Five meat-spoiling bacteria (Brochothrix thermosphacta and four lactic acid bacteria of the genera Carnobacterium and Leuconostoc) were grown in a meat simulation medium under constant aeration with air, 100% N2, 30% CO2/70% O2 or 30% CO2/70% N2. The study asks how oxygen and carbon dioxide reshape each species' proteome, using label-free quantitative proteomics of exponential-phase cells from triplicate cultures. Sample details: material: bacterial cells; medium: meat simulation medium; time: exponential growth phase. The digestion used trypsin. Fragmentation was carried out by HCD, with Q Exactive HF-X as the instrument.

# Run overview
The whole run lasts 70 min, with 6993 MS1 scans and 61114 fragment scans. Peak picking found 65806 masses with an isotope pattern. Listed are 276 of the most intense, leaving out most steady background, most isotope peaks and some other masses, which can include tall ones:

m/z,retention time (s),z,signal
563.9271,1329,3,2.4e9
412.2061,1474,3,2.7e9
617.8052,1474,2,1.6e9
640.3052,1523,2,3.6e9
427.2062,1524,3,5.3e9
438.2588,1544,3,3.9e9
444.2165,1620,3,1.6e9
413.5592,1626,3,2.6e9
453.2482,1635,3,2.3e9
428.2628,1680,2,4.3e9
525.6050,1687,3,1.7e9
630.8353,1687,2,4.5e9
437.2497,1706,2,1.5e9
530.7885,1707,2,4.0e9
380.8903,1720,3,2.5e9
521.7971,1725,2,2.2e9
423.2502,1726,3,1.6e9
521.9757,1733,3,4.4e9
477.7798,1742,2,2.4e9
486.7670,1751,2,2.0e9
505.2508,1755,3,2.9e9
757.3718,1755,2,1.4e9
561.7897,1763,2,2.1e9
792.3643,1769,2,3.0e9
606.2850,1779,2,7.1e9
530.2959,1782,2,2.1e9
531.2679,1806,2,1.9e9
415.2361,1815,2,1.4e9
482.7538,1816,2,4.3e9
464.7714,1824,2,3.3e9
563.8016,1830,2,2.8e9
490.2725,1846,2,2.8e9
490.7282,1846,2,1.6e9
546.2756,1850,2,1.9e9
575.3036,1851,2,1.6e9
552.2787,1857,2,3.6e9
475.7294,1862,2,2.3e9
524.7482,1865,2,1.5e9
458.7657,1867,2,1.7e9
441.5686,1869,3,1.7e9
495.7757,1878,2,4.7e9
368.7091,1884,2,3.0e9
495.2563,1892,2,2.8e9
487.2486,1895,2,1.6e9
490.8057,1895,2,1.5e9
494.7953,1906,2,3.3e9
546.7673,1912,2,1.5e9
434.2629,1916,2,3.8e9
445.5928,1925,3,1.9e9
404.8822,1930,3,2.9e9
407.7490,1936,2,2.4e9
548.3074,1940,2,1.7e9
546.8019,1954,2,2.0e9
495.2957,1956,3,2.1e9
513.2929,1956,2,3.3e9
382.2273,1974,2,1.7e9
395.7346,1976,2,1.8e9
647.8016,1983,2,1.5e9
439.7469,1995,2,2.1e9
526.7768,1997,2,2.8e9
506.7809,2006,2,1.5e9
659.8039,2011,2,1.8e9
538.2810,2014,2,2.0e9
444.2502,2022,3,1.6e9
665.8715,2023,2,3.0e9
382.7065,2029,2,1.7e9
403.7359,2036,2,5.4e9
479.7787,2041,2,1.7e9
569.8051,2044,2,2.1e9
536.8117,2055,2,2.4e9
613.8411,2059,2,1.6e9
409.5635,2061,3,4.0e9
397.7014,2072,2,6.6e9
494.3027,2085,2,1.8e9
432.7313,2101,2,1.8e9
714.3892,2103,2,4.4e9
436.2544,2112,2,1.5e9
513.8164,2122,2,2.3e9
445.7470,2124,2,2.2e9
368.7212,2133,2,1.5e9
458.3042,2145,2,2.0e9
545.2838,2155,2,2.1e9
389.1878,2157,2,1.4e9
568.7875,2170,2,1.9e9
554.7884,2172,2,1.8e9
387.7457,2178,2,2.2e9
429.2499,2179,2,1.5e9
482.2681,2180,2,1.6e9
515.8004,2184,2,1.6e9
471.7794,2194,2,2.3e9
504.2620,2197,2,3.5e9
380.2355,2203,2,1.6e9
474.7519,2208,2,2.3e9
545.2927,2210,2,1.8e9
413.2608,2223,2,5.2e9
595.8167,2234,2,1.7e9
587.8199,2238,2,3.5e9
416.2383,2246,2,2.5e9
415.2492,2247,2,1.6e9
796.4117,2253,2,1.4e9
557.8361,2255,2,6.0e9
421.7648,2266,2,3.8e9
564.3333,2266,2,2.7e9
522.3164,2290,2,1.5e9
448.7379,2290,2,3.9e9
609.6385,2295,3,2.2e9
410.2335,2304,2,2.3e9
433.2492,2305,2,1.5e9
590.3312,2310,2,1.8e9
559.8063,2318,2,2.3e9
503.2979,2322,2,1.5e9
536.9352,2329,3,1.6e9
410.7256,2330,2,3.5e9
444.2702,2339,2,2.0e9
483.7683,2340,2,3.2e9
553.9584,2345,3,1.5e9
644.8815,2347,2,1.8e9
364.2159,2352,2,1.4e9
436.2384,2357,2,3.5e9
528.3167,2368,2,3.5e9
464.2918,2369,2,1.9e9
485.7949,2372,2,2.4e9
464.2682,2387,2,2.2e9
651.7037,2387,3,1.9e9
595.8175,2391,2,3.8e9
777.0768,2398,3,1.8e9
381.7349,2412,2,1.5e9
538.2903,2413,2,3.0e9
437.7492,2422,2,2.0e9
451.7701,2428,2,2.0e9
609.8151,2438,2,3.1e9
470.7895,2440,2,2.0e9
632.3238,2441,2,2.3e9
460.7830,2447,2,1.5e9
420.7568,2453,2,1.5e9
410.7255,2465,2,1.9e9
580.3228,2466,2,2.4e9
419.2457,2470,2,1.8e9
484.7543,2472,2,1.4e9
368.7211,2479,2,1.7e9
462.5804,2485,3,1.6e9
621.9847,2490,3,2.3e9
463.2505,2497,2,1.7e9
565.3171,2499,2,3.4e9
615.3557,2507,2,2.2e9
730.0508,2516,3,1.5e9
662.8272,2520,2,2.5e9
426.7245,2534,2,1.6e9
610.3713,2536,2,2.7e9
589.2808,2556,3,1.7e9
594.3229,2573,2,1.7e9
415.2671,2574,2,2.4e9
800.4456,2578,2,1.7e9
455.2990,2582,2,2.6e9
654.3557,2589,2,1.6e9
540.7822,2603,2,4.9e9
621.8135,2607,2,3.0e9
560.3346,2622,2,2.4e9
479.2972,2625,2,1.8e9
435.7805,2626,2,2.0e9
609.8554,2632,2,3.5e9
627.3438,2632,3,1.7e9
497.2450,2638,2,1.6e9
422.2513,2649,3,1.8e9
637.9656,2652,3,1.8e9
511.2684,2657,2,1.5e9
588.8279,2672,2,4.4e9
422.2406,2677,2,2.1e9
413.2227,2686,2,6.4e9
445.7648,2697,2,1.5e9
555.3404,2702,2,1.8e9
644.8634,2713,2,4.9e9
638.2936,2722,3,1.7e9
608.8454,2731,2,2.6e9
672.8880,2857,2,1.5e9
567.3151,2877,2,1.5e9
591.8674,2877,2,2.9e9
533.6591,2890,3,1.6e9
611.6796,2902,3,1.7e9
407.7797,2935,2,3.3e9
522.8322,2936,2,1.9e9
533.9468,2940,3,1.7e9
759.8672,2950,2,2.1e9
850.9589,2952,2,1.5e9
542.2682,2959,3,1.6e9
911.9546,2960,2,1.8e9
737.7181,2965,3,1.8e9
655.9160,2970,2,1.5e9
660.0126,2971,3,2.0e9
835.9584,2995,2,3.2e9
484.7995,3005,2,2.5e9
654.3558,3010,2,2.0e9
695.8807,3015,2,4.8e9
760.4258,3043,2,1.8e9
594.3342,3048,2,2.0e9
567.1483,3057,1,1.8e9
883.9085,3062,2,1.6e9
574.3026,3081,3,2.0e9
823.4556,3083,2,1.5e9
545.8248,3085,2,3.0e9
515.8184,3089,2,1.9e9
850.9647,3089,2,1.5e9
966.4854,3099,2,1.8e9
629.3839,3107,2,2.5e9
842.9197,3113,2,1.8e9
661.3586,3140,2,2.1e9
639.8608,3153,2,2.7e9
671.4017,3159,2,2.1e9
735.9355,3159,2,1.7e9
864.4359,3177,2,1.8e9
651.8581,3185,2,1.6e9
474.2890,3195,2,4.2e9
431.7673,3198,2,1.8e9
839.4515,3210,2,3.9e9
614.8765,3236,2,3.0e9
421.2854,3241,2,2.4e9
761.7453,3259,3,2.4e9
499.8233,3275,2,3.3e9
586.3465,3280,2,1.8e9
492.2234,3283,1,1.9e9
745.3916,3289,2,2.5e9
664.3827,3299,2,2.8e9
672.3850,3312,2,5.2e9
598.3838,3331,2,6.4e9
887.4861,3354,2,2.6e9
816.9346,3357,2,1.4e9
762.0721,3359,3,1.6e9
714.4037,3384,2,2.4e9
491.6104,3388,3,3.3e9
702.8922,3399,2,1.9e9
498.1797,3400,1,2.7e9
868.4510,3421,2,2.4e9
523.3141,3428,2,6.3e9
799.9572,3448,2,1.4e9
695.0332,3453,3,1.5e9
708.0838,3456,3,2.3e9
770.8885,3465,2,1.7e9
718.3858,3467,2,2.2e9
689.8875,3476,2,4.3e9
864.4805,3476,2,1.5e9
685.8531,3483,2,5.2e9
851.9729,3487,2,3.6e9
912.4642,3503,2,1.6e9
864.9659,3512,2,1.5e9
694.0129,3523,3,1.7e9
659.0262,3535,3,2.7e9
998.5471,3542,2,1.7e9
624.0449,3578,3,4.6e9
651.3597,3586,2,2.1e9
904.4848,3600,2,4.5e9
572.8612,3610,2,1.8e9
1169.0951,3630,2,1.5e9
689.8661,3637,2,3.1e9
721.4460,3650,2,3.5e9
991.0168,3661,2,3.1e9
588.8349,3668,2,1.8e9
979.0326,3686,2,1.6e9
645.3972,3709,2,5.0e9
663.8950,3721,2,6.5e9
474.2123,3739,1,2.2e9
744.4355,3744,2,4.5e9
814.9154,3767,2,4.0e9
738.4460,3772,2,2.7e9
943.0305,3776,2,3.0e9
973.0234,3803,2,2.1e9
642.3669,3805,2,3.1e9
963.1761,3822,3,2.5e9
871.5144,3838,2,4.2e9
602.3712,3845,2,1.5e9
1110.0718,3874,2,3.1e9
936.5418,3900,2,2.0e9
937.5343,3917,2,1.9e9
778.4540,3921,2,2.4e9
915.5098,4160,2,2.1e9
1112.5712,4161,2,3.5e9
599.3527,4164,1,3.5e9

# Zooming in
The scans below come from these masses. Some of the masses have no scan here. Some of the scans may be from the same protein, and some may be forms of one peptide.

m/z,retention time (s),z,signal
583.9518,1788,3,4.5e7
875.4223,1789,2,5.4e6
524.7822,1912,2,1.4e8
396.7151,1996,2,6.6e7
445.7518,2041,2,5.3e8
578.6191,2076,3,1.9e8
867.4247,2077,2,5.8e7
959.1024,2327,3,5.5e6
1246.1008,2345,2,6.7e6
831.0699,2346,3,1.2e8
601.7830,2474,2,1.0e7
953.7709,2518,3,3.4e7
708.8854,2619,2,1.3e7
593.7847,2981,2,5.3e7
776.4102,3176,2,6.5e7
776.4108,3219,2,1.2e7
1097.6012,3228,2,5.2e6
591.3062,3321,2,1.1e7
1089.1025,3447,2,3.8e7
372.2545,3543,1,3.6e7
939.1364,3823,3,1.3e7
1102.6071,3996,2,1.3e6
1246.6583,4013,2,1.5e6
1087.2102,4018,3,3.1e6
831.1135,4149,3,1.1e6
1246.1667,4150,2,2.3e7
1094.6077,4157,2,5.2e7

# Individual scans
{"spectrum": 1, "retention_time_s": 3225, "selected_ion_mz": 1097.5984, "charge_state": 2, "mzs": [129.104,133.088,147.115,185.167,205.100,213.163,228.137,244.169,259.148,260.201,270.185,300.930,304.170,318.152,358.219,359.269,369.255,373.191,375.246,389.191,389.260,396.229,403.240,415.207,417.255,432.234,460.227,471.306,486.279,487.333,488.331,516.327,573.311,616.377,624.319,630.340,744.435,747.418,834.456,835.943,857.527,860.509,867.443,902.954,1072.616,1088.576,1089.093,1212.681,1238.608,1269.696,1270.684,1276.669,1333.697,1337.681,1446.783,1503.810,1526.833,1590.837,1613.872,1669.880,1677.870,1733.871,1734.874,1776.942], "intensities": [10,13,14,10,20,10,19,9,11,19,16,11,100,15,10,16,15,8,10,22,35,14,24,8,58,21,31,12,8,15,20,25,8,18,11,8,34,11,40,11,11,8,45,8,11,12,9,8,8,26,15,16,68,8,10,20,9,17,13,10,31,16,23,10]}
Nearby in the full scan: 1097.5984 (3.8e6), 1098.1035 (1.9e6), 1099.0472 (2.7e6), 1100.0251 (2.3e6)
Fragment matches: 129.10 (y1-H2O), 147.12 (y1), 185.17 (VI-CO internal), 205.10 (b2), 213.16 (VI internal), 228.14 (QV internal), 260.20 (y2), 270.19 (GVI internal), 304.17 (b3), 359.27 (y3), 369.26 (GVIV internal), 389.26 (a4), 417.26 (b4), 487.33 (y4), 488.33 (a5), 516.33 (b5), 616.38 (y5), 744.44 (y6), 747.42 (b8), 857.53 (y7), 1072.62 (y9), 1088.58 (prec-NH3++), 1212.68 (y11-CH4SO), 1269.70 (y12-CH4SO), 1276.67 (y11), 1333.70 (y12), 1446.78 (y13), 1503.81 (y14), 1526.83 (y15-CH4SO), 1590.84 (y15), 1613.87 (y16-CH4SO), 1677.87 (y16), 1776.94 (y17)
Shortlist:
#1 FGVIVSSGIGGM(+15.99)NTIQEQVIK selected as M+1, 0.99
Protein: 3-oxoacyl-[acyl-carrier-protein] synthase 2 (fabF, A0A2R7ZZI3)

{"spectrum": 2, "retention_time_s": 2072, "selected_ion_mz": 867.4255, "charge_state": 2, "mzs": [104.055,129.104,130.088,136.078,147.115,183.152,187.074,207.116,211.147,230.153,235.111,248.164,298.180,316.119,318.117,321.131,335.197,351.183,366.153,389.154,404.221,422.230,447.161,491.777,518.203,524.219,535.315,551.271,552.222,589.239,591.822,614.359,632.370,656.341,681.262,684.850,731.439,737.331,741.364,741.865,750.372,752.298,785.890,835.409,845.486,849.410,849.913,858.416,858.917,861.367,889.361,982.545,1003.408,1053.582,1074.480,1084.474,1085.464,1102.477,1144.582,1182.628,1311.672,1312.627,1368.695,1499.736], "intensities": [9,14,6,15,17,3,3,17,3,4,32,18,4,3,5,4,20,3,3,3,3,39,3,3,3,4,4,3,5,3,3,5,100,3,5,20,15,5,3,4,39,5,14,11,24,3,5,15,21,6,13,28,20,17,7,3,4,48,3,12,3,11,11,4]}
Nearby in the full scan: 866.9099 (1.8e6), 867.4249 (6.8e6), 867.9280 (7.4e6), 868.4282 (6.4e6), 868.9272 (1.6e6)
Fragment matches: 104.06 (Imm-M), 129.10 (y1-H2O), 130.09 (y1-NH3), 136.08 (Imm-Y), 147.12 (y1), 183.15 (PI-CO internal), 187.07 (GE internal), 207.12 (a2), 211.15 (PI internal), 230.15 (y2-H2O), 235.11 (b2), 248.16 (y2), 298.18 (PIS internal), 316.12 (GEE internal), 318.12 (MGE internal), 335.20 (y3), 351.18 (HNV internal), 366.15 (b3), 389.15 (AMGE internal), 404.22 (y4-H2O), 422.23 (y4), 447.16 (MGEE internal), 491.78 (y9++), 535.32 (y5), 552.22 (b5), 591.82 (y11++), 614.36 (y6-H2O), 632.37 (y6), 656.34 (y12++), 681.26 (b6), 684.85 (y13++), 731.44 (y7), 741.36 (y14-H2O++), 741.87 (y14-NH3++), 750.37 (y14++), 752.30 (b7), 785.89 (y15++), 845.49 (y8), 858.42 (prec-H2O++), 858.92 (prec-NH3++), 861.37 (a8), 889.36 (b8), 982.55 (y9), 1003.41 (b9), 1053.58 (y10), 1074.48 (a10), 1084.47 (b10-H2O), 1102.48 (b10), 1182.63 (y11), 1311.67 (y12), 1312.63 (b12), 1368.70 (y13), 1499.74 (y14)
Shortlist:
#1 YAMGEEAHNVPISSTK, 0.99
Protein: 3-oxoacyl-[acyl-carrier-protein] synthase 2 (fabF, A0A2R7ZZI3)

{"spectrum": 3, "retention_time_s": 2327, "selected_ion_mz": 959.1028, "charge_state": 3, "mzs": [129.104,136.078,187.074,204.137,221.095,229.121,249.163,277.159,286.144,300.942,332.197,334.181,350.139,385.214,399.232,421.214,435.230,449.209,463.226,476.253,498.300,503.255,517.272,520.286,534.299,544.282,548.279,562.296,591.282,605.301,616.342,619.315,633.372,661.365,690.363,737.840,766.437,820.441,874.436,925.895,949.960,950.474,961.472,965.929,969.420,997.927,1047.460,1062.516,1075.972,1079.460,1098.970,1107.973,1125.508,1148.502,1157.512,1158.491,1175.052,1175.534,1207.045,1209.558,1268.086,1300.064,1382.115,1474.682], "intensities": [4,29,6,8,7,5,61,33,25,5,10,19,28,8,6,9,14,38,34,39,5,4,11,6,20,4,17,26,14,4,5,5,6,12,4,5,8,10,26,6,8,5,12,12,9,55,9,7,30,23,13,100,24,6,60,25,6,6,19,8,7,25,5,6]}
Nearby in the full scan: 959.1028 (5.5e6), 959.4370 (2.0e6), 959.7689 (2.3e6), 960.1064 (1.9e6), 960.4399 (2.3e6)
Fragment matches: 129.10 (y1-H2O), 136.08 (Imm-Y), 187.07 (GE internal), 204.14 (y2), 221.10 (YG internal), 229.12 (EV internal), 249.16 (a2), 277.16 (b2), 286.14 (GEV internal), 332.20 (y4), 334.18 (b3), 350.14 (YGE internal), 385.21 (GEVV internal), 435.23 (a4), 449.21 (YGEV internal), 463.23 (b4), 476.25 (y6), 534.30 (a5), 544.28 (b5-H2O), 562.30 (b5), 591.28 (y7), 633.37 (a6), 661.37 (b6), 737.84 (y16++), 874.44 (y10), 925.90 (y19++), 961.47 (y11), 965.93 (y21-CH4SO++), 969.42 (y20++), 997.93 (y21++), 1047.46 (y22-CH4SO++), 1062.52 (y12), 1075.97 (y23-CH4SO++), 1079.46 (y22++), 1098.97 (y23-H2O++), 1107.97 (y23++), 1125.51 (y24-CH4SO++), 1148.50 (y24-H2O++), 1157.51 (y24++), 1207.05 (y25++), 1209.56 (y13), 1300.06 (y27++), 1474.68 (y16)
Shortlist:
#1 IYGEVVGYGSTC(+57.02)DAGHM(+15.99)TSPSVDGSGAGK, 0.99
Protein: 3-oxoacyl-[acyl-carrier-protein] synthase 2 (fabF, A0A2R7ZZI3)

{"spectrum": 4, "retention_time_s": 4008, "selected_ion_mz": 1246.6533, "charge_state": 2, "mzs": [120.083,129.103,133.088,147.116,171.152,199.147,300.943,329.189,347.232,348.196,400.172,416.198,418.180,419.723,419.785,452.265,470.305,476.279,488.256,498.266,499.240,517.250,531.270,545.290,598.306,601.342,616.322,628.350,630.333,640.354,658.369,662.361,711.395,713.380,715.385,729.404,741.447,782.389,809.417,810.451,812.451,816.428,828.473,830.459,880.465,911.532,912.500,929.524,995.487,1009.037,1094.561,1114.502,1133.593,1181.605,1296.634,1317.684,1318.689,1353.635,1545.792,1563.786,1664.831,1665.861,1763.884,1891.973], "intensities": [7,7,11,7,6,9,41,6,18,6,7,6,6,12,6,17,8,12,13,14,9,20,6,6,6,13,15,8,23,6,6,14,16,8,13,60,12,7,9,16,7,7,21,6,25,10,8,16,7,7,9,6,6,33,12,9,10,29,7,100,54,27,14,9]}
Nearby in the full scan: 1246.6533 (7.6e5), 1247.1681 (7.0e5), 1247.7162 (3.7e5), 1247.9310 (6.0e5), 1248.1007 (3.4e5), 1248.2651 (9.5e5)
Fragment matches: 120.08 (Imm-F), 129.10 (y1-H2O), 147.12 (y1), 171.15 (a2), 199.15 (b2), 347.23 (y3), 470.31 (b5), 476.28 (y4), 601.34 (b6), 640.35 (b7-H2O), 658.37 (b7), 662.36 (y5), 711.40 (b8-H2O), 729.40 (b8), 782.39 (y14++), 809.42 (y6), 810.45 (b9-H2O), 828.47 (b9), 880.47 (y7), 929.52 (b10), 995.49 (y8), 1094.56 (y9), 1181.61 (y10), 1296.63 (y11), 1353.64 (y12), 1545.79 (y14-H2O), 1563.79 (y14), 1664.83 (y15), 1665.86 (b18-H2O), 1763.88 (y16), 1891.97 (y18)
Shortlist:
#1 VVITGMGAVTPIGN(+0.98)SVDAFWESLK, 0.98
Protein: 3-oxoacyl-[acyl-carrier-protein] synthase 2 (fabF, A0A2R7ZZI3)

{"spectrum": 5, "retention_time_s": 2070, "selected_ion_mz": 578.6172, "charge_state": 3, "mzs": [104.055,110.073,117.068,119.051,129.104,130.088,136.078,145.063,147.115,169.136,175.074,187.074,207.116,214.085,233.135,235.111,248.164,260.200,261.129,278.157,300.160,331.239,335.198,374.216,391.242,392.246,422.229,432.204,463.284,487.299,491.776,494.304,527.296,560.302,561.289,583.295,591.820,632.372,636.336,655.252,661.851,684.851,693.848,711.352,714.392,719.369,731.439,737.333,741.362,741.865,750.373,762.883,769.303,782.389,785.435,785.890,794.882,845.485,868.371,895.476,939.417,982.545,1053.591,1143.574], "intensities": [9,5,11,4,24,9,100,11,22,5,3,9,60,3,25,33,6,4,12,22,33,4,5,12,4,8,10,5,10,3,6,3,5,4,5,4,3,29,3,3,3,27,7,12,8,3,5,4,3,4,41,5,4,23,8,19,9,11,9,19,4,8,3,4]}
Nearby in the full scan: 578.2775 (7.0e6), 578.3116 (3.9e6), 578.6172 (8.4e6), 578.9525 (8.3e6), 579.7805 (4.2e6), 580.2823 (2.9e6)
Same neutral mass as scan 2, in a different charge state and at about the same time. The peaks in common include scan 2's y8, y9, y9++, y10, y11++, y13++, y14++ and y15++.
Fragment matches: 104.06 (Imm-M), 110.07 (Imm-H), 129.10 (y1-H2O), 130.09 (y1-NH3), 136.08 (Imm-Y), 147.12 (y1), 175.07 (SS internal), 187.07 (GE internal), 207.12 (a2), 235.11 (b2), 248.16 (y2), 335.20 (y3), 422.23 (y4), 491.78 (y9++), 527.30 (y10++), 591.82 (y11++), 632.37 (y6), 684.85 (y13++), 731.44 (y7), 741.36 (y14-H2O++), 741.87 (y14-NH3++), 750.37 (y14++), 785.89 (y15++), 845.49 (y8), 982.55 (y9), 1053.59 (y10)
Shortlist:
#1 YAMGEEAHNVPISSTK, 0.99
Protein: 3-oxoacyl-[acyl-carrier-protein] synthase 2 (fabF, A0A2R7ZZI3)
Probable second peptide in the scan: GSSDDKGPGM(+15.99)AGYYALK, charge 3, m/z 578.27; its peaks: 145.06 (b2), 260.20 (y2), 331.24 (y3), 494.30 (y4), 714.39 (y6), 785.44 (y7), 1143.57 (y11)

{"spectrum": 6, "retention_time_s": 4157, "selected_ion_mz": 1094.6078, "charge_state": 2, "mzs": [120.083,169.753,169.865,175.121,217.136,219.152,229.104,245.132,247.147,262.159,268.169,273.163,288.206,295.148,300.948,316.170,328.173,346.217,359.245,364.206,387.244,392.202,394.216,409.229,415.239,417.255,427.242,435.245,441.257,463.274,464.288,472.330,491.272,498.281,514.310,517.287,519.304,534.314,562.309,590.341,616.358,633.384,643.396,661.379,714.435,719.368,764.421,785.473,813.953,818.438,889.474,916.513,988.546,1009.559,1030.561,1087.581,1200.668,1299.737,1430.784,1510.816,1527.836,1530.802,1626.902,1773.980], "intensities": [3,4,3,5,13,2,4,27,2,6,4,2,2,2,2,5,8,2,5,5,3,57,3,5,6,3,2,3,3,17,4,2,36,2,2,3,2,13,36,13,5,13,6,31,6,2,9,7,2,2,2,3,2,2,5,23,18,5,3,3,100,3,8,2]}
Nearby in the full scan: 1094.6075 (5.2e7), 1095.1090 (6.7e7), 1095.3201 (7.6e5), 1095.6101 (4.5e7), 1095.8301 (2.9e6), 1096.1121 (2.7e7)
Fragment matches: 120.08 (Imm-F), 175.12 (y1), 217.14 (PF-CO internal), 219.15 (FV-CO internal), 229.10 (PM internal), 245.13 (PF internal), 247.15 (FV internal), 268.17 (b3), 288.21 (y2), 295.15 (FF internal), 316.17 (APF internal), 328.17 (VPM internal), 359.25 (y3), 387.24 (a4), 392.20 (PFF internal), 394.22 (FFV internal), 415.24 (b4), 427.24 (VPMV internal), 441.26 (PMVI internal), 472.33 (y4), 491.27 (PFFV internal), 498.28 (PMVIG internal), 534.31 (a5), 562.31 (b5), 633.38 (a6), 643.40 (y6), 661.38 (b6), 714.44 (y7), 719.37 (PFFVPM internal), 764.42 (y15++), 785.47 (y8), 813.95 (y16++), 889.47 (b8), 916.51 (y9), 988.55 (b9), 1009.56 (y19++), 1030.56 (y10), 1087.58 (y11), 1200.67 (y12), 1299.74 (y13), 1430.78 (y14), 1510.82 (y15-NH3), 1527.84 (y15), 1626.90 (y16), 1773.98 (y17)
Shortlist:
#1 VAPFFVPMVIGNMAAGNIAIR, 0.99
Protein: 3-oxoacyl-[acyl-carrier-protein] synthase 2 (fabF, A0A2R7ZZI3)

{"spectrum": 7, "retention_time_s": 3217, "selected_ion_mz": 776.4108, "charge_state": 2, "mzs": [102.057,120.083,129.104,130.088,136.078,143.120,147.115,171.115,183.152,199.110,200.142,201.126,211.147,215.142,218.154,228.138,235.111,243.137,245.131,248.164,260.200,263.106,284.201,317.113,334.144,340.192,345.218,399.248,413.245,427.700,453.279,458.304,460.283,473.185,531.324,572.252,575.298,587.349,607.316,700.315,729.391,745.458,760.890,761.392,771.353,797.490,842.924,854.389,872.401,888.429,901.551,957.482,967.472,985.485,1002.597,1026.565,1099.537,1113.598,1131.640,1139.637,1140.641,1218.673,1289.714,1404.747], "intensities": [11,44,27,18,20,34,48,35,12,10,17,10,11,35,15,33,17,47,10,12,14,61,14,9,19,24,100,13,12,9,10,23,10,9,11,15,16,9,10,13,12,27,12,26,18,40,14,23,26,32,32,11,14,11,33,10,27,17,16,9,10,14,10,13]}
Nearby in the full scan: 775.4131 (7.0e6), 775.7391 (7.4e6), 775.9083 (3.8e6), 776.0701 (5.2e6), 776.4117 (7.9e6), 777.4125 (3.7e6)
Fragment matches: 102.06 (Imm-E), 120.08 (Imm-F), 129.10 (y1-H2O), 130.09 (y1-NH3), 147.12 (y1), 235.11 (a2), 260.20 (y2), 263.11 (b2), 334.14 (b3), 460.28 (y4), 531.32 (y5), 745.46 (y7), 901.55 (y9), 1002.60 (y10), 1131.64 (y11), 1218.67 (y12), 1289.71 (y13), 1404.75 (y14)
Shortlist:
#1 FDASETGVTLAAELK, 0.99
Protein: 3-oxoacyl-[acyl-carrier-protein] synthase 2 (fabF, A0A2R7ZZI3)

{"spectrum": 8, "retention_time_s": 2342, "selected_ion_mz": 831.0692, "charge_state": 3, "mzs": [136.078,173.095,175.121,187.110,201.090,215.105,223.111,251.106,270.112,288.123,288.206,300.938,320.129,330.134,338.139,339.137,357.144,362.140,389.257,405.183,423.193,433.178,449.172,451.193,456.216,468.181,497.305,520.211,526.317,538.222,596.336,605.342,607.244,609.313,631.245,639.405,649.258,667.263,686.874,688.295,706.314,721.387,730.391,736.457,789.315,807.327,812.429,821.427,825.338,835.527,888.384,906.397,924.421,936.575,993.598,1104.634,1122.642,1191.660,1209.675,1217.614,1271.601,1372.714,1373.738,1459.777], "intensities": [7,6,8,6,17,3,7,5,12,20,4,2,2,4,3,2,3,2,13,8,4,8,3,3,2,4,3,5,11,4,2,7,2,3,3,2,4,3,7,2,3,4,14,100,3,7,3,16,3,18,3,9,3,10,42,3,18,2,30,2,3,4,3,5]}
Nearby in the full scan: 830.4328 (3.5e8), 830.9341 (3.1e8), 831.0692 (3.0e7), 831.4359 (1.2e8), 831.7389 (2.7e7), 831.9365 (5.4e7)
Fragment matches: 136.08 (Imm-Y), 187.11 (a2), 215.11 (b2), 330.13 (b3), 609.31 (y12++), 906.40 (b18-H2O++), 1217.61 (y12)
Shortlist:
#1 DVDYINAHGTSTPANDSAETTAIK, 0.60
#2 something unlisted, 0.40
Protein: 3-oxoacyl-[acyl-carrier-protein] synthase 2 (fabF, A0A2R7ZZI3), if the peptide is right

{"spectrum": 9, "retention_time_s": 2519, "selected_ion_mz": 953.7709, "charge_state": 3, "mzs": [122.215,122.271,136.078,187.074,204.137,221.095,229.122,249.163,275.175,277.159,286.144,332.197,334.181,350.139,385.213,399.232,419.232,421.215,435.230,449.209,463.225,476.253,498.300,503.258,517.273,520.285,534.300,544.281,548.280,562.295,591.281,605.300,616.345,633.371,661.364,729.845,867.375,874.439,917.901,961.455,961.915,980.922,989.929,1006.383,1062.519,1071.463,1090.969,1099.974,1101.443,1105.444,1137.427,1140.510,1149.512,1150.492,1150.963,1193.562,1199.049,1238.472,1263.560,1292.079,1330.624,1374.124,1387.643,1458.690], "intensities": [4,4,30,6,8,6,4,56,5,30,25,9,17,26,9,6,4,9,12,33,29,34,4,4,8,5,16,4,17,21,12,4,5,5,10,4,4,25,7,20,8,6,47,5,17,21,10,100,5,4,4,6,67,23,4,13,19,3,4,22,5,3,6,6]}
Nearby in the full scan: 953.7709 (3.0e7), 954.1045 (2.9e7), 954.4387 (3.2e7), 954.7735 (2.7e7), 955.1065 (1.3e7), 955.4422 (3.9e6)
Relative to scan 3, this peptide measures about 16.00 Da lighter. Recurring here: that scan's b5, b6, y2, y4, y6, y7, y10 and y12. Shifted by that mass, divided by the ion's charge: scan 3's y13 to 1193.56, y16 to 1458.69, y16++ to 729.85, y19++ to 917.90, y21++ to 989.93.
Fragment matches: 136.08 (Imm-Y), 187.07 (GE internal), 204.14 (y2), 221.10 (YG internal), 229.12 (EV internal), 249.16 (a2), 275.18 (y3), 277.16 (b2), 286.14 (GEV internal), 332.20 (y4), 334.18 (b3), 350.14 (YGE internal), 385.21 (GEVV internal), 419.23 (y5), 435.23 (a4), 449.21 (YGEV internal), 463.23 (b4), 476.25 (y6), 534.30 (a5), 544.28 (b5-H2O), 562.30 (b5), 591.28 (y7), 633.37 (a6), 661.36 (b6), 729.85 (y16++), 867.38 (y18++), 874.44 (y10), 917.90 (y19++), 980.92 (y21-H2O++), 989.93 (y21++), 1062.52 (y12), 1071.46 (y22++), 1090.97 (y23-H2O++), 1099.97 (y23++), 1140.51 (y24-H2O++), 1149.51 (y24++), 1193.56 (y13), 1199.05 (y25++), 1263.56 (y26++), 1292.08 (y27++), 1330.62 (y14), 1387.64 (y15), 1458.69 (y16)
Shortlist:
#1 IYGEVVGYGSTC(+57.02)DAGHMTSPSVDGSGAGK, 0.99
Protein: 3-oxoacyl-[acyl-carrier-protein] synthase 2 (fabF, A0A2R7ZZI3)

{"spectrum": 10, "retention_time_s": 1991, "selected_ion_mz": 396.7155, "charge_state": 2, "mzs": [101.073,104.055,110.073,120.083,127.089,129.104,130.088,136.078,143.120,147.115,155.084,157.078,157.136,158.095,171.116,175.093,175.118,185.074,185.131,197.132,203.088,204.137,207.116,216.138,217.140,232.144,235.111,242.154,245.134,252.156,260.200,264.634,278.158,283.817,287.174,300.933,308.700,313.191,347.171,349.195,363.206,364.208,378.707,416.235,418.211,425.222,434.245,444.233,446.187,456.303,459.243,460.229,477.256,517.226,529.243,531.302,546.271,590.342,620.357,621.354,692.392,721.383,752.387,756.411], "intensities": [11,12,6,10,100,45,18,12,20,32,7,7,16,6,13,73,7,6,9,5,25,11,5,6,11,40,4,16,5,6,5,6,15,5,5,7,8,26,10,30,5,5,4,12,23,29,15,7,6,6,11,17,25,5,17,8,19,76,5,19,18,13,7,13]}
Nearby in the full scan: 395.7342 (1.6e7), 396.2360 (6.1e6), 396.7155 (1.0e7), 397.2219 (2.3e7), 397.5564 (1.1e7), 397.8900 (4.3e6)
Fragment matches: 101.07 (Imm-Q), 104.06 (Imm-M), 129.10 (y1-H2O), 130.09 (y1-NH3), 147.12 (y1), 175.09 (a2), 203.09 (b2), 278.16 (y2), 313.19 (IQA internal), 349.20 (y3), 416.24 (a4), 444.23 (b4), 459.24 (y4-H2O), 460.23 (y4-NH3), 477.26 (y4), 590.34 (y5), 721.38 (y6)
Shortlist:
#1 AMIQAMK, 0.99
Protein: 3-oxoacyl-[acyl-carrier-protein] synthase 2 (fabF, A0A2R7ZZI3)

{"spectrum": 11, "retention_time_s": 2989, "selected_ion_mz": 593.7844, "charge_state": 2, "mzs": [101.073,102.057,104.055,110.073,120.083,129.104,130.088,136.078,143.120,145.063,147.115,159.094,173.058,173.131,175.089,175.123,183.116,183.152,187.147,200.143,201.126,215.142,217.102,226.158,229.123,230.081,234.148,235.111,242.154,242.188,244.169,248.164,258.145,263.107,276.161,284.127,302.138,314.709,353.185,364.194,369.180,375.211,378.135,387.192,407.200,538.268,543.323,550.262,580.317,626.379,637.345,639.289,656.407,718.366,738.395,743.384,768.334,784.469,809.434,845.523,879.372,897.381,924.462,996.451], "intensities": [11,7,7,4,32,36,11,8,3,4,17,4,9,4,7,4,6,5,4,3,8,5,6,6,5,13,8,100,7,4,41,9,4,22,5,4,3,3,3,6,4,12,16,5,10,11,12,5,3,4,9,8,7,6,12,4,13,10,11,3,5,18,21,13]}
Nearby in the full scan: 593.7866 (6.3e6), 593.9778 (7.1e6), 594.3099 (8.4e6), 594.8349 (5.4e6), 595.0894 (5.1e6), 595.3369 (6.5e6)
Fragment matches: 104.06 (Imm-M), 120.08 (Imm-F), 129.10 (y1-H2O), 130.09 (y1-NH3), 136.08 (Imm-Y), 147.12 (y1), 173.13 (TV-CO internal), 183.12 (TV-H2O internal), 201.13 (TV internal), 226.16 (y2-H2O), 235.11 (a2), 244.17 (y2), 263.11 (b2), 364.19 (TVY internal), 375.21 (y3), 378.14 (b3), 387.19 (DATV internal), 637.35 (y5), 738.40 (y6), 809.43 (y7), 924.46 (y8)
Shortlist:
#1 DFDATVYMPK, 0.99
Protein: 3-oxoacyl-[acyl-carrier-protein] synthase 2 (fabF, A0A2R7ZZI3)
Probable second peptide in the scan: IKDSVLQVEETMMEK, charge 3, m/z 593.97; its peaks: 242.19 (b2), 276.16 (y2), 407.20 (y3), 543.32 (b5), 639.29 (y5), 656.41 (b6), 768.33 (y6), 784.47 (b7), 897.38 (y7), 996.45 (y8)

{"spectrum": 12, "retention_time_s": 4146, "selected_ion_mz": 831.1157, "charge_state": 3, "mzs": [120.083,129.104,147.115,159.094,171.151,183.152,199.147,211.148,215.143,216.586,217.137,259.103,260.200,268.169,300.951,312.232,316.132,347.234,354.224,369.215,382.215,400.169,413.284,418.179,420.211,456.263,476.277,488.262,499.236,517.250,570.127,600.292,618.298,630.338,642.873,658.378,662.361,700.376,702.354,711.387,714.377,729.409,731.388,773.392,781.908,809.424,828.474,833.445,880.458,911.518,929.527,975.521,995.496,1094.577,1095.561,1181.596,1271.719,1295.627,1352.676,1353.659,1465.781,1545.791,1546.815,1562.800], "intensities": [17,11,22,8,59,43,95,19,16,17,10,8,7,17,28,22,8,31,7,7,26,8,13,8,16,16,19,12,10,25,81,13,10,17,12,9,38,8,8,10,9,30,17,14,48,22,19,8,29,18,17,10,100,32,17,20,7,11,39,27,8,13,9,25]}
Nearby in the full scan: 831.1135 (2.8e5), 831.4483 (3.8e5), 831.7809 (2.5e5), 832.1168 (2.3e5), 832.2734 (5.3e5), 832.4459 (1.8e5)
Relative to scan 4, the neutral mass is about 0.97 Da lighter. Shared peaks include scan 4's y3, y4, y5, y6, y7, y8, y9 and y10. Shifted by that mass, divided by the ion's charge: scan 4's y12 to 1352.68, y14 to 1562.80, y14++ to 781.91.
Fragment matches: 120.08 (Imm-F), 129.10 (y1-H2O), 147.12 (y1), 159.09 (Imm-W), 171.15 (a2), 183.15 (PI-CO internal), 199.15 (b2), 211.15 (PI internal), 215.14 (IT internal), 260.20 (y2), 268.17 (PIG internal), 312.23 (b3), 316.13 (WE internal), 347.23 (y3), 369.22 (AVTP internal), 382.22 (PIGN internal), 413.28 (b4), 476.28 (y4), 658.38 (b7), 662.36 (y5), 711.39 (b8-H2O), 729.41 (b8), 773.39 (y14-NH3++), 781.91 (y14++), 809.42 (y6), 828.47 (b9), 880.46 (y7), 911.52 (b10-H2O), 929.53 (b10), 995.50 (y8), 1094.58 (y9), 1181.60 (y10), 1295.63 (y11), 1352.68 (y12), 1545.79 (y14-NH3), 1562.80 (y14)
Shortlist:
#1 VVITGMGAVTPIGNSVDAFWESLK, 0.99
Protein: 3-oxoacyl-[acyl-carrier-protein] synthase 2 (fabF, A0A2R7ZZI3)

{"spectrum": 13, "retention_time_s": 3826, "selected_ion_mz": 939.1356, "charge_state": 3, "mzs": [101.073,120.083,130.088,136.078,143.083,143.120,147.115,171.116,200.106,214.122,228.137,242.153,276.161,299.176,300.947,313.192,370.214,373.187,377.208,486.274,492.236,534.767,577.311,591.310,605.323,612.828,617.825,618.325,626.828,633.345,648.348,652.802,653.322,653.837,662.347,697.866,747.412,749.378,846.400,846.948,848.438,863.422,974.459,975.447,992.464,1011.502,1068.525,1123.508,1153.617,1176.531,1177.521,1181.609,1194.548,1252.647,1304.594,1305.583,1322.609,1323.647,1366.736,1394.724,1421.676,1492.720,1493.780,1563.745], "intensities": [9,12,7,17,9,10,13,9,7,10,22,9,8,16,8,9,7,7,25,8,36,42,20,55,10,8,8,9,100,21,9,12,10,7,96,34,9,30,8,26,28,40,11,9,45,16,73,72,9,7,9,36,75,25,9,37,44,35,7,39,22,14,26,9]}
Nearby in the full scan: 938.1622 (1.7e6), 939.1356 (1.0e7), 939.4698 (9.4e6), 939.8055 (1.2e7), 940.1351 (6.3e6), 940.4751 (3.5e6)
Fragment matches: 101.07 (Imm-Q), 120.08 (Imm-F), 130.09 (y1-NH3), 136.08 (Imm-Y), 143.08 (AA internal), 143.12 (GI-CO internal), 147.12 (y1), 171.12 (GI internal), 200.11 (QA internal), 214.12 (AAA internal), 228.14 (VQ internal), 242.15 (GIA internal), 276.16 (y2), 299.18 (AVQ internal), 313.19 (GIAA internal), 370.21 (AAVQ internal), 373.19 (b3), 377.21 (y3), 486.27 (b4), 492.24 (y4), 534.77 (b9++), 591.31 (b10++), 605.32 (y5), 617.83 (b11-H2O++), 618.33 (b11-H2O++ isotope), 626.83 (b11++), 633.35 (b5), 652.80 (y12-H2O++), 653.84 (b12-NH3++), 662.35 (y6), 697.87 (b13++), 749.38 (y7), 846.40 (y8-NH3), 846.95 (b16++), 848.44 (b7), 863.42 (y8), 974.46 (y9-H2O), 975.45 (y9-NH3), 992.46 (y9), 1011.50 (b8), 1068.53 (b9), 1123.51 (y10), 1153.62 (a10), 1176.53 (y11-H2O), 1177.52 (y11-NH3), 1181.61 (b10), 1194.55 (y11), 1252.65 (b11), 1304.59 (y12-H2O), 1305.58 (y12-NH3), 1322.61 (y12), 1366.74 (a13), 1394.72 (b13), 1421.68 (y13), 1492.72 (y14), 1563.75 (y15)
Shortlist:
#1 RTDLFSQYGIAAAVQAMENSGLDTEK, 0.99
Protein: 3-oxoacyl-[acyl-carrier-protein] synthase 2 (fabF, A0A2R7ZZI3)

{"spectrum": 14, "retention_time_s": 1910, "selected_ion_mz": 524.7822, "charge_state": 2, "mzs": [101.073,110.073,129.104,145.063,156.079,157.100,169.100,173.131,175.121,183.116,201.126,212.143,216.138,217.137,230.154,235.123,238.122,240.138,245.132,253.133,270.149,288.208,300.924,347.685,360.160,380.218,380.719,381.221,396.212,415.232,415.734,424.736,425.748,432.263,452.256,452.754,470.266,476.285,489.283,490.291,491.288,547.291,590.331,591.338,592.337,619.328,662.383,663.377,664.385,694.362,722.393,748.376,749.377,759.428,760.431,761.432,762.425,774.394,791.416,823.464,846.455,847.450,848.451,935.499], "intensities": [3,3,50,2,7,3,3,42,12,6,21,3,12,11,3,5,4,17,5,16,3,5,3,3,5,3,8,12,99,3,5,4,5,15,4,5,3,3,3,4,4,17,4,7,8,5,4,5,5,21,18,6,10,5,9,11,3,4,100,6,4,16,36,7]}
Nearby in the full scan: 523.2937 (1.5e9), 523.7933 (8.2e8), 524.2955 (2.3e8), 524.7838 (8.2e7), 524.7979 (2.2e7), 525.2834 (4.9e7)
Fragment matches: 145.06 (b2), 173.13 (SI-CO internal), 175.12 (y1), 183.12 (SI-H2O internal), 201.13 (SI internal), 217.14 (PF-CO internal), 230.15 (a3), 240.14 (b3-H2O), 245.13 (PF internal), 347.69 (y5++), 360.16 (PFD internal), 396.21 (y6++), 415.23 (y3-NH3), 432.26 (y3), 452.75 (y7++), 547.29 (y4), 694.36 (y5), 774.39 (y6-NH3), 791.42 (y6)
Shortlist:
#1 GSIPFDKER, 0.99
Protein: 3-oxoacyl-[acyl-carrier-protein] synthase 2 (fabF, A0A2R7ZZI3)

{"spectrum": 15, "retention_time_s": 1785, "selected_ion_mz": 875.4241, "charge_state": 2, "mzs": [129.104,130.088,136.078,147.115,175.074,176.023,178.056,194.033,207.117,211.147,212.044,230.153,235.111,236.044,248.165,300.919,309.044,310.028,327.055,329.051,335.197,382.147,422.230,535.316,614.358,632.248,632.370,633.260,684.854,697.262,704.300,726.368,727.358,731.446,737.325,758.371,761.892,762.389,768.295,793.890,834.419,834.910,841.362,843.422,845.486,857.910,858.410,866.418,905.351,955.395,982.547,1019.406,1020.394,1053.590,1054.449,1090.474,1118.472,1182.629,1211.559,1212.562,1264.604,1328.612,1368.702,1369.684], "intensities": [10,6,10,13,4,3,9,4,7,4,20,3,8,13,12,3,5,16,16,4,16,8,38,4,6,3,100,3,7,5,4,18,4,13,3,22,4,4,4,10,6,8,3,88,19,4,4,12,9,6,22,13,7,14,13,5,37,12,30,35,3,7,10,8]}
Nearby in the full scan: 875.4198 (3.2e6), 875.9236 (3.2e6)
Relative to scan 2, this peptide measures about 16.00 Da heavier. The peaks in common include that scan's y6, y7, y8, y9, y10, y11, y13 and y13++. Shifted by that mass: that scan's b3 to 382.15, b6 to 697.26, b7 to 768.30, b8 to 905.35, b9 to 1019.41.
Fragment matches: 129.10 (y1-H2O), 130.09 (y1-NH3), 136.08 (Imm-Y), 147.12 (y1), 175.07 (SS internal), 207.12 (a2), 211.15 (PI internal), 230.15 (y2-H2O), 235.11 (b2), 248.17 (y2), 335.20 (y3), 382.15 (b3), 422.23 (y4), 535.32 (y5), 614.36 (y6-H2O), 632.37 (y6), 633.26 (b6-CH4SO), 684.85 (y13++), 697.26 (b6), 704.30 (b7-CH4SO), 726.37 (y14-CH4SO++), 731.45 (y7), 758.37 (y14++), 761.89 (y15-CH4SO++), 762.39 (y15-CH4SO++ isotope), 768.30 (b7), 793.89 (y15++), 841.36 (b8-CH4SO), 843.42 (prec-CH4SO++), 845.49 (y8), 866.42 (prec-H2O++), 905.35 (b8), 982.55 (y9), 1019.41 (b9), 1053.59 (y10), 1090.47 (a10), 1118.47 (b10), 1182.63 (y11), 1328.61 (b12), 1368.70 (y13)
Shortlist:
#1 YAM(+15.99)GEEAHNVPISSTK, 0.99
Protein: 3-oxoacyl-[acyl-carrier-protein] synthase 2 (fabF, A0A2R7ZZI3)

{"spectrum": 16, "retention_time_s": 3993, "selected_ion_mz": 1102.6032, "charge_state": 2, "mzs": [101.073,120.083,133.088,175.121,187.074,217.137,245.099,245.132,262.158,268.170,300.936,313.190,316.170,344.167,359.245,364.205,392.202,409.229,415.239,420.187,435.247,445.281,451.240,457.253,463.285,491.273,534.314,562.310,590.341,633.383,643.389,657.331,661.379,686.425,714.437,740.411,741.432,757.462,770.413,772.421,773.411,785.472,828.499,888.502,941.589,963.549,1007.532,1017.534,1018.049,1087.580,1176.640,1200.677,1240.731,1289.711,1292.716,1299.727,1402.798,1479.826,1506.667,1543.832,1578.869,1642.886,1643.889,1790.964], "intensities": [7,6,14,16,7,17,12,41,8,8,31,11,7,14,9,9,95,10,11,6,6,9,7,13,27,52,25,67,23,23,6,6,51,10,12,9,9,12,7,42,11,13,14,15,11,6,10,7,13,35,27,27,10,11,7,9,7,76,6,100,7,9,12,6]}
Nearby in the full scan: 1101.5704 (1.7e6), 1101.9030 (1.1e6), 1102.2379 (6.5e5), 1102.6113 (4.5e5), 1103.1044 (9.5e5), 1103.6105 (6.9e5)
Against scan 6, this peptide measures about 15.99 Da heavier. Recurring here: scan 6's y1, y3, y6, y7, y8, y11, y12 and y13. Shifted by that mass, divided by the ion's charge: that scan's y15 to 1543.83, y15++ to 772.42, y16 to 1642.89, y19++ to 1017.53.
Fragment matches: 120.08 (Imm-F), 175.12 (y1), 268.17 (b3), 316.17 (APF internal), 344.17 (VPM(+15.99) internal), 359.25 (y3), 392.20 (PFF internal), 415.24 (b4), 457.25 (PM(+15.99)VI internal), 491.27 (PFFV internal), 534.31 (a5), 562.31 (b5), 633.38 (a6), 643.39 (y6), 661.38 (b6), 714.44 (y7), 740.41 (b7-H2O), 772.42 (y15++), 785.47 (y8), 1017.53 (y19++), 1087.58 (y11), 1200.68 (y12), 1299.73 (y13), 1479.83 (y15-CH4SO), 1543.83 (y15), 1642.89 (y16), 1643.89 (y16 isotope)
Shortlist:
#1 VAPFFVPM(+15.99)VIGNMAAGNIAIR, 0.99
Protein: 3-oxoacyl-[acyl-carrier-protein] synthase 2 (fabF, A0A2R7ZZI3)

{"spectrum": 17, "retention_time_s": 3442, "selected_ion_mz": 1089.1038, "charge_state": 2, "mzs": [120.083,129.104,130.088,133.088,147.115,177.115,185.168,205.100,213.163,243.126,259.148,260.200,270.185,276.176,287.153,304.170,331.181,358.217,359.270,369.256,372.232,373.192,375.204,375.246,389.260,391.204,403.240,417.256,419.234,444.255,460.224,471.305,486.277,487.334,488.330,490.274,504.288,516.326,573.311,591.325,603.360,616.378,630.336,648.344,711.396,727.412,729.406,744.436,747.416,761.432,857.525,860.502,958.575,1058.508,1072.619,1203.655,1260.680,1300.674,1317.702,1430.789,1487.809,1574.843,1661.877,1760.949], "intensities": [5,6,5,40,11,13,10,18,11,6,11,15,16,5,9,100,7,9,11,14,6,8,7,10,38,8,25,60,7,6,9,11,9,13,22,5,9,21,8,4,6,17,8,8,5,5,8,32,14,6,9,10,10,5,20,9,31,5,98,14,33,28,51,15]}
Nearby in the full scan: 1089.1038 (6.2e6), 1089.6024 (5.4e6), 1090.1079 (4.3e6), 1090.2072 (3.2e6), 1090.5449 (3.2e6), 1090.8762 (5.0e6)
Fragment matches: 120.08 (Imm-F), 129.10 (y1-H2O), 130.09 (y1-NH3), 147.12 (y1), 185.17 (VI-CO internal), 205.10 (b2), 213.16 (VI internal), 260.20 (y2), 270.19 (GVI internal), 276.18 (a3), 304.17 (b3), 359.27 (y3), 369.26 (GVIV internal), 389.26 (a4), 417.26 (b4), 487.33 (y4), 488.33 (a5), 516.33 (b5), 603.36 (b6), 616.38 (y5), 727.41 (y6-NH3), 729.41 (b8-H2O), 744.44 (y6), 747.42 (b8), 857.53 (y7), 860.50 (b9), 958.58 (y8), 1072.62 (y9), 1203.66 (y10), 1260.68 (y11), 1300.67 (y12-NH3), 1317.70 (y12), 1430.79 (y13), 1487.81 (y14), 1574.84 (y15), 1661.88 (y16), 1760.95 (y17)
Shortlist:
#1 FGVIVSSGIGGMNTIQEQVIK, 0.99
Protein: 3-oxoacyl-[acyl-carrier-protein] synthase 2 (fabF, A0A2R7ZZI3)

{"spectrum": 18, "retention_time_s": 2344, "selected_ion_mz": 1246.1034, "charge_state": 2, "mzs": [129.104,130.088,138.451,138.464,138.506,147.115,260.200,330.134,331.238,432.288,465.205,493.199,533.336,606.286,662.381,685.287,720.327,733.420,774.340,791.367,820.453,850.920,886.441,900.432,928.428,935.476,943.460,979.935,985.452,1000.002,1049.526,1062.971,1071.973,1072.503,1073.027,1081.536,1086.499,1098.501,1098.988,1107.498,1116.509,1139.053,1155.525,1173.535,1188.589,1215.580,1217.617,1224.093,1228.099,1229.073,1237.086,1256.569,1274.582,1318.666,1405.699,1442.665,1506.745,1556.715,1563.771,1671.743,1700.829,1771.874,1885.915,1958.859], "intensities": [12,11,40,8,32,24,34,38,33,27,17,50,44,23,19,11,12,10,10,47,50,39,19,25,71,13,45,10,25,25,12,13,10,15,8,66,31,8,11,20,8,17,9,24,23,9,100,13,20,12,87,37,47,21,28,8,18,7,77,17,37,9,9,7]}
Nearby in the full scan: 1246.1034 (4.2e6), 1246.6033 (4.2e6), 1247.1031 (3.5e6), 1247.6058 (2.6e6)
Fragment matches: 129.10 (y1-H2O), 130.09 (y1-NH3), 147.12 (y1), 260.20 (y2), 330.13 (b3), 331.24 (y3), 432.29 (y4), 465.21 (a4), 493.20 (b4), 533.34 (y5), 606.29 (b5), 662.38 (y6), 720.33 (b6), 733.42 (y7), 774.34 (b7-NH3), 791.37 (b7), 820.45 (y8), 850.92 (y17++), 886.44 (y18++), 900.43 (a8), 928.43 (b8), 935.48 (y9), 943.46 (y19++), 979.94 (b19++), 985.45 (b9), 1000.00 (y20++), 1049.53 (y10), 1071.97 (b21-H2O++), 1073.03 (y21-NH3++), 1081.54 (y21++), 1086.50 (b10), 1107.50 (b22-H2O++), 1116.51 (b22++), 1139.05 (y22++), 1155.53 (b11-H2O), 1173.54 (b11), 1188.59 (y23++), 1217.62 (y12), 1237.09 (prec-H2O++), 1256.57 (b12-H2O), 1274.58 (b12), 1318.67 (y13), 1405.70 (y14), 1442.67 (b14), 1506.75 (y15), 1556.72 (b15), 1563.77 (y16), 1671.74 (b16), 1700.83 (y17), 1771.87 (y18), 1885.92 (y19), 1958.86 (b19)
Shortlist:
#1 DVDYINAHGTSTPANDSAETTAIK, 0.99
Protein: 3-oxoacyl-[acyl-carrier-protein] synthase 2 (fabF, A0A2R7ZZI3)

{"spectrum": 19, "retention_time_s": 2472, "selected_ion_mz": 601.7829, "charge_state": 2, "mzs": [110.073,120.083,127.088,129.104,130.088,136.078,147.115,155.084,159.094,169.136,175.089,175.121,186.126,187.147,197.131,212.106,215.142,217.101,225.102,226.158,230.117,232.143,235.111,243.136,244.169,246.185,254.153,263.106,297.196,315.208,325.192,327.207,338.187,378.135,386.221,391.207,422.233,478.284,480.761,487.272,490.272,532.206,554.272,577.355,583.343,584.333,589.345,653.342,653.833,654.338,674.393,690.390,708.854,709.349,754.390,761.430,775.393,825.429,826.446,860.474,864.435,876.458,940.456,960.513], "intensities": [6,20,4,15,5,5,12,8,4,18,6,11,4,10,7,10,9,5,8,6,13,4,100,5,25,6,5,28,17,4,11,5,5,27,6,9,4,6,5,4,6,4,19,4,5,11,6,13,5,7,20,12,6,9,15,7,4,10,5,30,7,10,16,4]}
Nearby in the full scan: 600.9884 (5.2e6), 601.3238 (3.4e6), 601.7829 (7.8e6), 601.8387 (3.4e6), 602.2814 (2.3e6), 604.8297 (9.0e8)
Compared with scan 11, the neutral mass is about 16.00 Da heavier. Recurring here: scan 11's b2, b3, y1 and y2. Shifted by that mass: that scan's y3 to 391.21, y5 to 653.34, y6 to 754.39, y7 to 825.43, y8 to 940.46.
Fragment matches: 120.08 (Imm-F), 129.10 (y1-H2O), 130.09 (y1-NH3), 136.08 (Imm-Y), 147.12 (y1), 226.16 (y2-H2O), 235.11 (a2), 244.17 (y2), 263.11 (b2), 327.21 (y3-CH4SO), 378.14 (b3), 391.21 (y3), 490.27 (y4-CH4SO), 532.21 (b5-H2O), 554.27 (y4), 589.35 (y5-CH4SO), 653.34 (y5), 690.39 (y6-CH4SO), 754.39 (y6), 761.43 (y7-CH4SO), 825.43 (y7), 876.46 (y8-CH4SO), 940.46 (y8)
Shortlist:
#1 DFDATVYM(+15.99)PK, 0.99
Protein: 3-oxoacyl-[acyl-carrier-protein] synthase 2 (fabF, A0A2R7ZZI3)

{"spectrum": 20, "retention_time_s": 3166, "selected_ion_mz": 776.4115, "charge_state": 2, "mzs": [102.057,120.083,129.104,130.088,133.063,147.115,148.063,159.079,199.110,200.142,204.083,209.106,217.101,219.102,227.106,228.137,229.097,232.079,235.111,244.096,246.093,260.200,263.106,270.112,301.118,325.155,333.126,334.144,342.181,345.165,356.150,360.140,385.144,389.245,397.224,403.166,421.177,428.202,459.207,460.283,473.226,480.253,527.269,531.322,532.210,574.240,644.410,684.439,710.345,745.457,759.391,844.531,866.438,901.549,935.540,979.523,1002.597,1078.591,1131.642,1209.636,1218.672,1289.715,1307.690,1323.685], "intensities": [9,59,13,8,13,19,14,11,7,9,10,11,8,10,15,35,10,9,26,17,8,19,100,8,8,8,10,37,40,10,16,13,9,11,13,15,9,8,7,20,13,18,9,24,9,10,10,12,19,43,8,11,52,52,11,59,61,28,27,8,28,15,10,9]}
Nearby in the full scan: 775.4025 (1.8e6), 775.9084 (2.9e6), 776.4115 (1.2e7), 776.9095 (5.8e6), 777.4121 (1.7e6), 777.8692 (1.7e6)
The same precursor as scan 7. Recurring here: scan 7's y4, y5, y7, y9, y10, y11, y12 and y13.
Fragment matches: 102.06 (Imm-E), 120.08 (Imm-F), 129.10 (y1-H2O), 130.09 (y1-NH3), 147.12 (y1), 159.08 (AS internal), 235.11 (a2), 260.20 (y2), 263.11 (b2), 334.14 (b3), 389.25 (y3), 403.17 (b4-H2O), 421.18 (b4), 460.28 (y4), 531.32 (y5), 532.21 (b5-H2O), 644.41 (y6), 745.46 (y7), 844.53 (y8), 901.55 (y9), 1002.60 (y10), 1131.64 (y11), 1218.67 (y12), 1289.72 (y13)
Shortlist:
#1 FDASETGVTLAAELK, 0.99
Protein: 3-oxoacyl-[acyl-carrier-protein] synthase 2 (fabF, A0A2R7ZZI3)

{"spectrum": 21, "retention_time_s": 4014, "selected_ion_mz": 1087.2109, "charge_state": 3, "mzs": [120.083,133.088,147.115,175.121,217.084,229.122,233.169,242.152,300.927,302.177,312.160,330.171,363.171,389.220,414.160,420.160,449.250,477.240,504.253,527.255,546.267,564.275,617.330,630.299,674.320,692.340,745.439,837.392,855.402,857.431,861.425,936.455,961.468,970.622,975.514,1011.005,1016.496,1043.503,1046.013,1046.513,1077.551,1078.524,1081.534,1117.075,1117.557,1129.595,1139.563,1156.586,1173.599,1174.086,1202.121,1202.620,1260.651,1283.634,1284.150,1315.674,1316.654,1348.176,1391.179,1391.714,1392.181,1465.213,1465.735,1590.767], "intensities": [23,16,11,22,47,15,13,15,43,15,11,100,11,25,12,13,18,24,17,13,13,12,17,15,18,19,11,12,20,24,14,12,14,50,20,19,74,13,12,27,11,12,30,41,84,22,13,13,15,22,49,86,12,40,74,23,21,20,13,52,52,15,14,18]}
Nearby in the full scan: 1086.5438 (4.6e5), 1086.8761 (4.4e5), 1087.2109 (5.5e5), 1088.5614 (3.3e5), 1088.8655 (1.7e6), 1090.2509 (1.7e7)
Fragment matches: 120.08 (Imm-F), 175.12 (y1), 217.08 (b2), 242.15 (GIA internal), 302.18 (a3), 312.16 (b3-H2O), 330.17 (b3), 363.17 (FSQ internal), 389.22 (y3), 477.24 (b4), 504.25 (y4), 546.27 (b5-H2O), 564.28 (b5), 617.33 (y5), 674.32 (b6-H2O), 692.34 (b6), 745.44 (y6), 837.39 (b7-H2O), 855.40 (b7), 857.43 (y7-NH3), 861.43 (y15++), 975.51 (y8), 1046.01 (y19++), 1046.51 (y19++ isotope), 1078.52 (b10-H2O), 1081.53 (y20++), 1117.08 (y21++), 1173.60 (y22++), 1202.12 (y23++), 1202.62 (y23++ isotope), 1260.65 (y11), 1283.63 (y24++), 1391.18 (y26++), 1465.74 (b14), 1590.77 (y14)
Shortlist:
#1 TDLFSQYGIAAAVQAMENSGLDTEKIDVDR selected as M+2, 0.99
Protein: 3-oxoacyl-[acyl-carrier-protein] synthase 2 (fabF, A0A2R7ZZI3)

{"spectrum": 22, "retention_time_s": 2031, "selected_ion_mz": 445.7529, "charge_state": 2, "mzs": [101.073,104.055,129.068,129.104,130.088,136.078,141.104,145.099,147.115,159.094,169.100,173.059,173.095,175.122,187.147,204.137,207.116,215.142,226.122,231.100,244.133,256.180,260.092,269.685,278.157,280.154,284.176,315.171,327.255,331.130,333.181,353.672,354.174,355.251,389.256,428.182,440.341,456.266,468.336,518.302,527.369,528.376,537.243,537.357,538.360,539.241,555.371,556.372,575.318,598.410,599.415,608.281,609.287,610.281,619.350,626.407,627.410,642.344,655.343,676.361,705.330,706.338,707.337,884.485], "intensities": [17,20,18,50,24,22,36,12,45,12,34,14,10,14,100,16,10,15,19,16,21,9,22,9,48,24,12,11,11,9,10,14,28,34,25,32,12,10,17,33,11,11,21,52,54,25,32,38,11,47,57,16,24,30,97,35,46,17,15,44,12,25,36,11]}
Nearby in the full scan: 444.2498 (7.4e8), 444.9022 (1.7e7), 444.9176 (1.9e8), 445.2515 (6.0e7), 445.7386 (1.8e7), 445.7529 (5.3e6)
Fragment matches: 175.12 (y1), 354.17 (b4-H2O), 389.26 (y3), 518.30 (y4), 619.35 (y5)
Shortlist:
#1 NGVTEITR selected as M+1, 0.35
#2 TLTELEGK, 0.25
#3 N(+0.98)GVTEITR, 0.10
#4 something unlisted, 0.30
Protein: 3-oxoacyl-[acyl-carrier-protein] synthase 2 (fabF, A0A2R7ZZI3), if the peptide is right

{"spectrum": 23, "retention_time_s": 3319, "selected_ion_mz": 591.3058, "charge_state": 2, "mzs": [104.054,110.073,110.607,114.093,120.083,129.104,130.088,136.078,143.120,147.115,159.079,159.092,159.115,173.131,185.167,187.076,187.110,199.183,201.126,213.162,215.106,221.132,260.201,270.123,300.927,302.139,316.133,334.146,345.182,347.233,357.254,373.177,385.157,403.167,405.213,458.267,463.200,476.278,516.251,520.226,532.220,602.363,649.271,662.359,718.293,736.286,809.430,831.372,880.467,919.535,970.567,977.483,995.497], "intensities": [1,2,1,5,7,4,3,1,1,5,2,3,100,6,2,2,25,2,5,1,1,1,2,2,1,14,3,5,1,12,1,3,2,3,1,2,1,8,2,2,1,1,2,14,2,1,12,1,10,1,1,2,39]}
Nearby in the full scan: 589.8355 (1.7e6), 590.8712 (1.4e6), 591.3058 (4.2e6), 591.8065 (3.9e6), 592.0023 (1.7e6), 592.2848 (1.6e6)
Against scan 12, this peptide measures about 1309.73 Da lighter. The peaks in common include that scan's y1, y2, y3, y4, y5, y6, y7 and y8.
Fragment matches: 120.08 (Imm-F), 129.10 (y1-H2O), 130.09 (y1-NH3), 147.12 (y1), 159.08 (DA-CO internal), 159.09 (Imm-W), 159.12 (a2), 173.13 (SL-CO internal), 187.08 (DA internal), 187.11 (b2), 201.13 (SL internal), 215.11 (VD internal), 260.20 (y2), 302.14 (b3), 316.13 (WE internal), 334.15 (DAF internal), 345.18 (a4), 347.23 (y3), 373.18 (b4), 385.16 (WES-H2O internal), 403.17 (WES internal), 458.27 (y4-H2O), 463.20 (FWE internal), 476.28 (y4), 516.25 (WESL internal), 520.23 (DAFW internal), 662.36 (y5), 809.43 (y6), 880.47 (y7), 977.48 (y8-H2O), 995.50 (y8)
Shortlist:
#1 SVDAFWESLK, 0.99
Protein: 3-oxoacyl-[acyl-carrier-protein] synthase 2 (fabF, A0A2R7ZZI3)

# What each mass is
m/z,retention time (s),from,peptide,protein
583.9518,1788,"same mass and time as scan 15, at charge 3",YAM(+15.99)GEEAHNVPISSTK,fabF
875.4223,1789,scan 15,YAM(+15.99)GEEAHNVPISSTK,fabF
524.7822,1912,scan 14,GSIPFDKER,fabF
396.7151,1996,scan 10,AMIQAMK,fabF
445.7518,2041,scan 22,NGVTEITR selected as M+1 (only a guess),"fabF, if the peptide is right"
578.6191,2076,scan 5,YAMGEEAHNVPISSTK,fabF
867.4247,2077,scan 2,YAMGEEAHNVPISSTK,fabF
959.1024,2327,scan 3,IYGEVVGYGSTC(+57.02)DAGHM(+15.99)TSPSVDGSGAGK,fabF
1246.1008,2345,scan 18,DVDYINAHGTSTPANDSAETTAIK,fabF
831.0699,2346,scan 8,DVDYINAHGTSTPANDSAETTAIK (uncertain),"fabF, if the peptide is right"
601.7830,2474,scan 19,DFDATVYM(+15.99)PK,fabF
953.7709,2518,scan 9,IYGEVVGYGSTC(+57.02)DAGHMTSPSVDGSGAGK,fabF
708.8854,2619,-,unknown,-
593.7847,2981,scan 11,DFDATVYMPK,fabF
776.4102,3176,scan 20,FDASETGVTLAAELK,fabF
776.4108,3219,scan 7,FDASETGVTLAAELK,fabF
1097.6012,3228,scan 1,FGVIVSSGIGGM(+15.99)NTIQEQVIK selected as M+1,fabF
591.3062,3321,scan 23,SVDAFWESLK,fabF
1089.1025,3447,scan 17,FGVIVSSGIGGMNTIQEQVIK,fabF
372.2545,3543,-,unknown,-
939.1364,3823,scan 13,RTDLFSQYGIAAAVQAMENSGLDTEK,fabF
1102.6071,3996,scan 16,VAPFFVPM(+15.99)VIGNMAAGNIAIR,fabF
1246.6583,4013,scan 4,VVITGMGAVTPIGN(+0.98)SVDAFWESLK,fabF
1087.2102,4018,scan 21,TDLFSQYGIAAAVQAMENSGLDTEKIDVDR selected as M+2,fabF
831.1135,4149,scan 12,VVITGMGAVTPIGNSVDAFWESLK,fabF
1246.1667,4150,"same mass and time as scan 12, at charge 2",VVITGMGAVTPIGNSVDAFWESLK,fabF
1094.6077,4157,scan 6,VAPFFVPMVIGNMAAGNIAIR,fabF

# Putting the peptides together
- Scans 1, 2, 3, 4, 5, 6, 7, 9, 10, 11, 12, 13, 14, 15, 16, 17, 18, 19, 20, 21 and 23: 13 peptides of 3-oxoacyl-[acyl-carrier-protein] synthase 2 (fabF, A0A2R7ZZI3). These scans cover residues 4-27, 39-63, 68-119, 128-148, 216-224, 251-286 and 294-333 of its 413 residues. Scans 8 and 22 may belong here too.